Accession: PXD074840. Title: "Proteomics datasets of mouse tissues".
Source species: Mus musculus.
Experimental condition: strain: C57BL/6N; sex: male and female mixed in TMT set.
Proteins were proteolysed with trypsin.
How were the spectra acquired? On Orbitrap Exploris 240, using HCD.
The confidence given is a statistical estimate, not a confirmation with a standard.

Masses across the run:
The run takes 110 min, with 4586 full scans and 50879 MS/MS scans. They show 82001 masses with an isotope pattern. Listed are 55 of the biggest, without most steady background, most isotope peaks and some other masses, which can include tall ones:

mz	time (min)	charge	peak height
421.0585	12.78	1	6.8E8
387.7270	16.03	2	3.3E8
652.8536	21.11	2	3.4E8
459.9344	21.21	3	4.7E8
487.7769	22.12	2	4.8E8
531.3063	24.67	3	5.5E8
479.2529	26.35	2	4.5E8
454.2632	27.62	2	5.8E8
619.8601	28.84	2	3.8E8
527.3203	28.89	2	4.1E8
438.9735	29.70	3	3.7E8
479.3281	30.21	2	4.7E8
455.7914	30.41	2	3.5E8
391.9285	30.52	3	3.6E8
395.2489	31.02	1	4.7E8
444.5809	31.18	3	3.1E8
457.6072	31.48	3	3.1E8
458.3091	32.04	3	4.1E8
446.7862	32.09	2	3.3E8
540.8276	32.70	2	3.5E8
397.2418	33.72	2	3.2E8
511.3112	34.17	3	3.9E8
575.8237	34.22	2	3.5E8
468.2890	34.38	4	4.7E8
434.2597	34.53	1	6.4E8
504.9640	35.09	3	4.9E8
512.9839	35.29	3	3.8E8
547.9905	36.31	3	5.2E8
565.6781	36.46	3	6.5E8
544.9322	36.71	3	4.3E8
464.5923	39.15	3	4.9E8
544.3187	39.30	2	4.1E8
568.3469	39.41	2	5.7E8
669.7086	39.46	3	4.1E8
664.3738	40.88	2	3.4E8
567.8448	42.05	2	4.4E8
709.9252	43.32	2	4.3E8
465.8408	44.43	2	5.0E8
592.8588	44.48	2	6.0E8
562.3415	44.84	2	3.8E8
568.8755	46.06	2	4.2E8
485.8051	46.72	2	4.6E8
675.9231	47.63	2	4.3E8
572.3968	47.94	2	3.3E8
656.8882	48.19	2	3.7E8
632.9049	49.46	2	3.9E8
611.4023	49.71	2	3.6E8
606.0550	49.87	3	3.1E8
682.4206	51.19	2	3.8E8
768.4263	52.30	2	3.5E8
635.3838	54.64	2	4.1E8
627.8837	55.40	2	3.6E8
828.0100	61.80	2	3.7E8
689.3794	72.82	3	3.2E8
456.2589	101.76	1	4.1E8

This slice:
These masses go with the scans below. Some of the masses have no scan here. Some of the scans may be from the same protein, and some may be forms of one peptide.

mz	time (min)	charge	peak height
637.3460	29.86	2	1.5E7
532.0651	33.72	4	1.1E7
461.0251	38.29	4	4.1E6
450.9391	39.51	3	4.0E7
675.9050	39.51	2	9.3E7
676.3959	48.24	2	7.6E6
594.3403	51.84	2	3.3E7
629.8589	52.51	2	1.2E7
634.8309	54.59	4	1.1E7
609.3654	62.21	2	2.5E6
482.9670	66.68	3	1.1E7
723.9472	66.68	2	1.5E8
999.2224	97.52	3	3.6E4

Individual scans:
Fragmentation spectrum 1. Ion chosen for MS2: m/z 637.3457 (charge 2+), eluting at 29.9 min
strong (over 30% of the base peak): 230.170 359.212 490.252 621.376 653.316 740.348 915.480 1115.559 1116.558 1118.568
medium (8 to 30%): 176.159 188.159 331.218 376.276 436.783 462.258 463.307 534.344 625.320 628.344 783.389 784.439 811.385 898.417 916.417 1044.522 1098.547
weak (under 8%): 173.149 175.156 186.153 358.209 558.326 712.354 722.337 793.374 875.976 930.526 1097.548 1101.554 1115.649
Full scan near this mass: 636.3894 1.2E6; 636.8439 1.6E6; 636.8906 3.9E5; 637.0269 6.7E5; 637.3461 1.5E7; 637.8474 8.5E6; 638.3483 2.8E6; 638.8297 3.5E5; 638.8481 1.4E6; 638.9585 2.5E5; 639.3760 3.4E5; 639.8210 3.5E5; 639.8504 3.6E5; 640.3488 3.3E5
What it could be:
1) [TMT6plex]-EMYSASK[TMT6plex] [confident]
From: Adenosylhomocysteinase (Ahcy, P50247)
Explained peaks: 376.276 y1 | 463.307 y2 | 534.344 y3 | 621.376 y4 | 784.439 y5 | 915.480 y6 | 359.212 b1 | 490.252 b2 | 653.316 b3 | 740.348 b4 | 811.385 b5 | 898.417 b6 | 722.337 b4-H2O | 793.374 b5-H2O | 331.218 a1 | 462.258 a2 | 625.320 a3 | 712.354 a4 | 783.389 a5 | 628.344 parent-H2O 2+ | 230.170 intact tag

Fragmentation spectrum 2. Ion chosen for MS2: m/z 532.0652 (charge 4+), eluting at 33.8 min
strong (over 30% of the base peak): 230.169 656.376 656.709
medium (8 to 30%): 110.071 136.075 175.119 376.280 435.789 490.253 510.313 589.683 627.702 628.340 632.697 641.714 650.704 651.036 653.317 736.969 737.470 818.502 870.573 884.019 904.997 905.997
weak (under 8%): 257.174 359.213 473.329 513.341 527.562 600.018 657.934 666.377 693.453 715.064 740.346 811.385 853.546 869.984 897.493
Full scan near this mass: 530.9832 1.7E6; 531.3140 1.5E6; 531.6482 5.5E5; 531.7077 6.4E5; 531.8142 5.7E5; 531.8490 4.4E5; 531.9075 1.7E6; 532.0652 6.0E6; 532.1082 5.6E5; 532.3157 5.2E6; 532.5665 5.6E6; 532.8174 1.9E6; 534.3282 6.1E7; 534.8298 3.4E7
Compared with scan 1, the neutral mass is about 851.55 Da heavier. Recurring here: scan 1's b1, b2, b3, b4 and b5.
What it could be:
1) [TMT6plex]-EMYSASK[TMT6plex]PLK[TMT6plex]GAR [confident]
From: Adenosylhomocysteinase (Ahcy, P50247)
Explained peaks: 175.119 y1 | 870.573 y6 | 435.789 y6 2+ | 657.934 y8 2+ | 693.453 y9 2+ | 736.969 y10 2+ | 818.502 y11 2+ | 884.019 y12 2+ | 589.683 y12 3+ | 359.213 b1 | 490.253 b2 | 653.317 b3 | 740.346 b4 | 811.385 b5 | 628.340 b7 2+ | 853.546 y6-NH3 | 527.562 parent-H2O 4+ | 136.075 imm Y | 230.169 intact tag | 737.470 y10 2+ M+1

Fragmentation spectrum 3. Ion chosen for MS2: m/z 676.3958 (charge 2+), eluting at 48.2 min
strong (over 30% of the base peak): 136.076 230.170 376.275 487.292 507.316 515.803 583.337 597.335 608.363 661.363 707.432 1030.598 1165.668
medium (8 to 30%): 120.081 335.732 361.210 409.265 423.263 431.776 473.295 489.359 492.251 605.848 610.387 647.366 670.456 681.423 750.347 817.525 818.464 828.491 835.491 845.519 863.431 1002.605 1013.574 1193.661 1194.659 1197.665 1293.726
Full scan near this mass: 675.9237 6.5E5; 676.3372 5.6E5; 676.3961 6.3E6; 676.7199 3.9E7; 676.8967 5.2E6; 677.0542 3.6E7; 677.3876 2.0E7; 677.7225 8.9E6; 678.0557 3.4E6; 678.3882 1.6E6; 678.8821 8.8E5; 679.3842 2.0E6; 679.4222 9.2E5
What it could be:
1) [TMT6plex]-MMSNGILK[TMT6plex] [confident]
From: Adenosylhomocysteinase (Ahcy, P50247)
Explained peaks: 376.275 y1 | 489.359 y2 | 361.210 b1 | 492.251 b2 | 750.347 b5 | 863.431 b6 | 487.292 y7-H2O 2+ | 230.170 intact tag
Likely also present: [TMT6plex]-RLQAFQGYQVTMK[TMT6plex] (3+), giving 507.316 y2 | 608.363 y3 | 707.432 y4 | 835.491 y5 | 845.519 b5 | 1030.598 b7 | 1193.661 b8

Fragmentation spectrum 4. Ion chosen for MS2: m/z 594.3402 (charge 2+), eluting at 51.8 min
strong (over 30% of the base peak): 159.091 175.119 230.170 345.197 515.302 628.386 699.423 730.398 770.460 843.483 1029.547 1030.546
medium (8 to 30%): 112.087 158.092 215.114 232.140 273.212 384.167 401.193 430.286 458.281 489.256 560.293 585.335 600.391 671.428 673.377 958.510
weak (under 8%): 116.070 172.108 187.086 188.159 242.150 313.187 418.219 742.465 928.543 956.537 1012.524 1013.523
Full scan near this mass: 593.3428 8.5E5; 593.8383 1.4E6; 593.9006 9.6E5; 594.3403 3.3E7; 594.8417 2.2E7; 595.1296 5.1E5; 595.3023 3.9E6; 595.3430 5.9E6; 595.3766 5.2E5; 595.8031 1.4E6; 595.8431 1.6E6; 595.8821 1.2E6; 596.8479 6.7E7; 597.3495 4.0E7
What it could be:
1) [TMT6plex]-DIGLAAWGR [confident]
From: Adenosylhomocysteinase (Ahcy, P50247)
Explained peaks: 175.119 y1 | 232.140 y2 | 418.219 y3 | 489.256 y4 | 560.293 y5 | 673.377 y6 | 730.398 y7 | 843.483 y8 | 345.197 b1 | 458.281 b2 | 515.302 b3 | 628.386 b4 | 699.423 b5 | 770.460 b6 | 956.537 b7 | 158.092 y1-NH3 | 215.114 y2-NH3 | 401.193 y3-NH3 | 430.286 a2 | 600.391 a4 | 671.428 a5 | 742.465 a6 | 928.543 a7 | 585.335 parent-H2O 2+ | 242.150 internal-GLA | 313.187 internal-GLAA | 112.087 imm R-NH3 | 159.091 imm W | 230.170 intact tag

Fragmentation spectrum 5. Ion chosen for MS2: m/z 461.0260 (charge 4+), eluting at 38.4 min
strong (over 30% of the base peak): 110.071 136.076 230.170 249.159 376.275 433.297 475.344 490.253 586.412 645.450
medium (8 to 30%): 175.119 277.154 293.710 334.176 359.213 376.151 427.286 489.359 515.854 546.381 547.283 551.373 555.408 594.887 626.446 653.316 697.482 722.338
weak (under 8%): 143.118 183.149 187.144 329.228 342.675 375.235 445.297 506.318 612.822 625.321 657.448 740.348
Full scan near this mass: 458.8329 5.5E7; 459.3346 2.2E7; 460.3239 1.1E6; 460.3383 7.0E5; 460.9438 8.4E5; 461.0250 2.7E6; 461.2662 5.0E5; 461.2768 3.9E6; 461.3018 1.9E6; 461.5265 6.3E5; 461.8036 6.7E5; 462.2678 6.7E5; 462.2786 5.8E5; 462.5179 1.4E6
Compared with scan 2, this peptide measures about 284.16 Da lighter. Recurring here: scan 2's b1, b2, b3 and b4. Moved by the same mass, divided by the ion's charge: that scan's y6 to 586.412 (y3 here), y6 2+ to 293.710 (y3 2+ here), y8 2+ to 515.854 (y5 2+ here), y9 2+ to 551.373 (y6 2+ here), y10 2+ to 594.887 (y7 2+ here).
What it could be:
1) [TMT6plex]-EMYSASK[TMT6plex]PLK[TMT6plex] [confident]
From: Adenosylhomocysteinase (Ahcy, P50247)
Explained peaks: 376.275 y1 | 489.359 y2 | 586.412 y3 | 293.710 y3 2+ | 515.854 y5 2+ | 551.373 y6 2+ | 594.887 y7 2+ | 359.213 b1 | 490.253 b2 | 653.316 b3 | 740.348 b4 | 722.338 b4-H2O | 625.321 a3 | 136.076 imm Y | 230.170 intact tag

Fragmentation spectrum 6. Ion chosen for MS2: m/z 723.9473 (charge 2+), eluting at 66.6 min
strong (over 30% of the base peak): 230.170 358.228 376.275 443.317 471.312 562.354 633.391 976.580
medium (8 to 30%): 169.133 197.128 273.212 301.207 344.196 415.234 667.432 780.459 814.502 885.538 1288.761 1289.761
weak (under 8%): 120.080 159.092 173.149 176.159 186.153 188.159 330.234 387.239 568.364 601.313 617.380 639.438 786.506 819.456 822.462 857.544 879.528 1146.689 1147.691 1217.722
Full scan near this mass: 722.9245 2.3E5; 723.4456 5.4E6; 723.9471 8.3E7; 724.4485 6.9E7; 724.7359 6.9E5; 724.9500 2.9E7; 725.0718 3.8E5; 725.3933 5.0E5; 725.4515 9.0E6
What it could be:
1) [TMT6plex]-AGIPVFAWK[TMT6plex] [confident]
From: Adenosylhomocysteinase (Ahcy, P50247)
Explained peaks: 376.275 y1 | 562.354 y2 | 633.391 y3 | 780.459 y4 | 879.528 y5 | 976.580 y6 | 1146.689 y8 | 301.207 b1 | 358.228 b2 | 471.312 b3 | 568.364 b4 | 667.432 b5 | 814.502 b6 | 885.538 b7 | 273.212 a1 | 330.234 a2 | 443.317 a3 | 639.438 a5 | 786.506 a6 | 857.544 a7 | 169.133 internal-PV-CO | 197.128 internal-PV | 344.196 internal-PVF | 415.234 internal-PVFA | 601.313 internal-PVFAW | 120.080 imm F | 159.092 imm W | 230.170 intact tag | 1147.691 y8 M+1

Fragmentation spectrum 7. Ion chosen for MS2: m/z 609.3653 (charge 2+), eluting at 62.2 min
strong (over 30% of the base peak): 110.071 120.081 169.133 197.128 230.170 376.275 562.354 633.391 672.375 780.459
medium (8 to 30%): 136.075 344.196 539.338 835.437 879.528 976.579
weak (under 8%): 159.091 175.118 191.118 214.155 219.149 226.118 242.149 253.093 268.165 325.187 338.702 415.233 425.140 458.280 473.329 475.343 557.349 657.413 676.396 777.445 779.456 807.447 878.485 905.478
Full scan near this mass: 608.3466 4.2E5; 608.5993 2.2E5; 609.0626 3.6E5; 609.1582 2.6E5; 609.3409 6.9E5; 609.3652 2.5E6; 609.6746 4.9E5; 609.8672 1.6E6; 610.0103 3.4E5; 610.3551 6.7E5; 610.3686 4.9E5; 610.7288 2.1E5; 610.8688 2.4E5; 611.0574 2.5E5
Compared with scan 6, this peptide measures about 229.16 Da lighter. Recurring here: scan 6's y1, y2, y3, y4, y5 and y6. Shifted by that mass: scan 6's b3 to 242.149.
What it could be:
1) AGIPVFAWK[TMT6plex] [confident]
From: Adenosylhomocysteinase (Ahcy, P50247)
Explained peaks: 376.275 y1 | 562.354 y2 | 633.391 y3 | 780.459 y4 | 879.528 y5 | 976.579 y6 | 242.149 b3 | 214.155 a3 | 169.133 internal-PV-CO | 197.128 internal-PV | 268.165 internal-GIP | 344.196 internal-PVF | 415.233 internal-PVFA | 120.081 imm F | 159.091 imm W | 230.170 intact tag

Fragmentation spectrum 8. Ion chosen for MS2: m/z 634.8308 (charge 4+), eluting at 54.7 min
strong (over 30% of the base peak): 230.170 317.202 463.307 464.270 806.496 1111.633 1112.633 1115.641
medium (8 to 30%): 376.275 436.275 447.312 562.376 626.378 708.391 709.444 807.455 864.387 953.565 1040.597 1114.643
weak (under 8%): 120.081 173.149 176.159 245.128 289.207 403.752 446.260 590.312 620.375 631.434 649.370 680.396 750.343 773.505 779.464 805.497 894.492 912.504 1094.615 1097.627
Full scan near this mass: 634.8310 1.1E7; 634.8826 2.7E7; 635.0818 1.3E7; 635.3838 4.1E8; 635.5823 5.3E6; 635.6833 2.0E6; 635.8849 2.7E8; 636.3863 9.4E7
What it could be:
1) [TMT6plex]-WSSC[Carbamidomethyl]NIFSTQDHAAAAIAK[TMT6plex] [fairly confident]
From: Adenosylhomocysteinase (Ahcy, P50247)
Explained peaks: 376.275 y1 | 447.312 y2 | 631.434 y4 | 773.505 y6 | 590.312 b3 | 750.343 b4 | 864.387 b5 | 120.081 imm F | 230.170 intact tag
Likely also present: [TMT6plex]-SFPFVSK[TMT6plex] (2+), giving 463.307 y2 | 464.270 b2 | 562.376 y3 | 708.391 b4 | 709.444 y4 | 806.496 y5 | 807.455 b5 | 894.492 b6 | 953.565 y6

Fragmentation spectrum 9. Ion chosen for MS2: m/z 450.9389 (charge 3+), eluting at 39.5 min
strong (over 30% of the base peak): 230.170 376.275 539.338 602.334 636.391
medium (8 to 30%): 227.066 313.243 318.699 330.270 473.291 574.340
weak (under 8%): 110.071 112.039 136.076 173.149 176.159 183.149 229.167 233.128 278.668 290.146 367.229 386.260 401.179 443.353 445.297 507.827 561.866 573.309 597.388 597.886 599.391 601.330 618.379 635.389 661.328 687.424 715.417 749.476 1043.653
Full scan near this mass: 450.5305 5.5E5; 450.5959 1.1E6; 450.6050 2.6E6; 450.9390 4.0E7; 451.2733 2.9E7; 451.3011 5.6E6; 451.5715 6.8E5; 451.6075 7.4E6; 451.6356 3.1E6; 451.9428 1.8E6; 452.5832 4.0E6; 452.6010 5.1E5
What it could be:
1) [Acetyl]-SDK[TMT6plex]LPYK[TMT6plex] [confident]
From: Adenosylhomocysteinase (Ahcy, P50247)
Explained peaks: 376.275 y1 | 539.338 y2 | 636.391 y3 | 318.699 y3 2+ | 749.476 y4 | 602.334 b3 | 715.417 b4 | 618.379 y3-H2O | 227.066 b2-H2O | 574.340 a3 | 687.424 a4 | 445.297 internal-DK[TMT6plex]-CO | 473.291 internal-DK[TMT6plex] | 136.076 imm Y | 230.170 intact tag

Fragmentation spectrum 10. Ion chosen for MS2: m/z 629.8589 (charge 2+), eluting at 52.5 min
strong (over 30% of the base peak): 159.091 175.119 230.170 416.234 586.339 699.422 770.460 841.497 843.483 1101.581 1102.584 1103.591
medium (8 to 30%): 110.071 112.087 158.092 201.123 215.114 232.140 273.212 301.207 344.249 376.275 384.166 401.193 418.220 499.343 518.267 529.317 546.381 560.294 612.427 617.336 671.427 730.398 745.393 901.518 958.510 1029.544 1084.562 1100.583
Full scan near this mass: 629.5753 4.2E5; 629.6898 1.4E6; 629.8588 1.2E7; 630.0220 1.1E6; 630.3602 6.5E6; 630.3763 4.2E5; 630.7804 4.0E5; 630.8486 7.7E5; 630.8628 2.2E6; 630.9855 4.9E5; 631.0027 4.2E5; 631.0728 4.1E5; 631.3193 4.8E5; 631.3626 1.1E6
Relative to scan 4, this peptide measures about 71.04 Da heavier. The peaks in common include that scan's y1, y2, y3, y5, y7 and y8. Moved by the same mass: scan 4's b1 to 416.234 (b2 here), b2 to 529.317 (b3 here), b3 to 586.339 (b4 here), b4 to 699.422 (b5 here), b5 to 770.460 (b6 here).
What it could be:
1) [TMT6plex]-ADIGLAAWGR [confident]
From: Adenosylhomocysteinase (Ahcy, P50247)
Explained peaks: 175.119 y1 | 232.140 y2 | 418.220 y3 | 560.294 y5 | 730.398 y7 | 843.483 y8 | 958.510 y9 | 301.207 b1 | 416.234 b2 | 529.317 b3 | 586.339 b4 | 699.422 b5 | 770.460 b6 | 841.497 b7 | 158.092 y1-NH3 | 215.114 y2-NH3 | 401.193 y3-NH3 | 273.212 a1 | 671.427 a5 | 112.087 imm R-NH3 | 159.091 imm W | 230.170 intact tag

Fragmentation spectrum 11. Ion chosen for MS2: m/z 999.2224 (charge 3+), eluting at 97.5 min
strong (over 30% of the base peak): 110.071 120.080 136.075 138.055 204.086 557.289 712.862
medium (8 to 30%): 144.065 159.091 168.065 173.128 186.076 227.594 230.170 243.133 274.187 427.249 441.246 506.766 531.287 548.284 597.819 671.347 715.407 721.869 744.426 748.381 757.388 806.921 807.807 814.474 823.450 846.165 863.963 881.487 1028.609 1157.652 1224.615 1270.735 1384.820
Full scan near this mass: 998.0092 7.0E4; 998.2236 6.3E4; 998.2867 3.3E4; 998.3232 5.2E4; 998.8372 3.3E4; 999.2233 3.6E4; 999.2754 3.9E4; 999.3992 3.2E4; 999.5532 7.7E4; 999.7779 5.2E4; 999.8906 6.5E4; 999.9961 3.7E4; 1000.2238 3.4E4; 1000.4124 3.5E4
What it could be:
1) [TMT6plex]-IAGC[Carbamidomethyl]LHMTVETAVLIETLVALGAEVR [confident]
From: Adenosylhomocysteinase (Ahcy, P50247)
Explained peaks: 274.187 y2 | 531.287 y5 | 715.407 y7 | 814.474 y8 | 1028.609 y10 | 1157.652 y11 | 1270.735 y12 | 744.426 b5 | 881.487 b6 | 441.246 b6 2+ | 506.766 b7 2+ | 557.289 b8 2+ | 671.347 b10 2+ | 721.869 b11 2+ | 757.388 b12 2+ | 806.921 b13 2+ | 548.284 b8-H2O 2+ | 597.819 b9-H2O 2+ | 712.862 b11-H2O 2+ | 748.381 b12-H2O 2+ | 243.133 internal-IE | 110.071 imm H | 230.170 intact tag

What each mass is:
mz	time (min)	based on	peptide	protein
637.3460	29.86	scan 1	[TMT6plex]-EMYSASK[TMT6plex]	Ahcy
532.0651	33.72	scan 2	[TMT6plex]-EMYSASK[TMT6plex]PLK[TMT6plex]GAR	Ahcy
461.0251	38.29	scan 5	[TMT6plex]-EMYSASK[TMT6plex]PLK[TMT6plex]	Ahcy
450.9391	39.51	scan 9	[Acetyl]-SDK[TMT6plex]LPYK[TMT6plex]	Ahcy
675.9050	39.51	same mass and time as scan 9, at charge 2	[Acetyl]-SDK[TMT6plex]LPYK[TMT6plex]	Ahcy
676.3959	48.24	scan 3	[TMT6plex]-MMSNGILK[TMT6plex]	Ahcy
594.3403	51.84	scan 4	[TMT6plex]-DIGLAAWGR	Ahcy
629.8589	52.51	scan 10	[TMT6plex]-ADIGLAAWGR	Ahcy
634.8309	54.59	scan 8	[TMT6plex]-WSSC[Carbamidomethyl]NIFSTQDHAAAAIAK[TMT6plex]	Ahcy
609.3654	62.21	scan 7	AGIPVFAWK[TMT6plex]	Ahcy
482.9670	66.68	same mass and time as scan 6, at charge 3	[TMT6plex]-AGIPVFAWK[TMT6plex]	Ahcy
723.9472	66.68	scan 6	[TMT6plex]-AGIPVFAWK[TMT6plex]	Ahcy
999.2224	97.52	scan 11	[TMT6plex]-IAGC[Carbamidomethyl]LHMTVETAVLIETLVALGAEVR	Ahcy

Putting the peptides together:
- Scans 1, 2, 3, 4, 5, 6, 7, 8, 9, 10 and 11: 10 peptides of Adenosylhomocysteinase (Ahcy, P50247). These scans cover residues 2-8, 10-19, 37-103 and 167-174 of its 432 residues.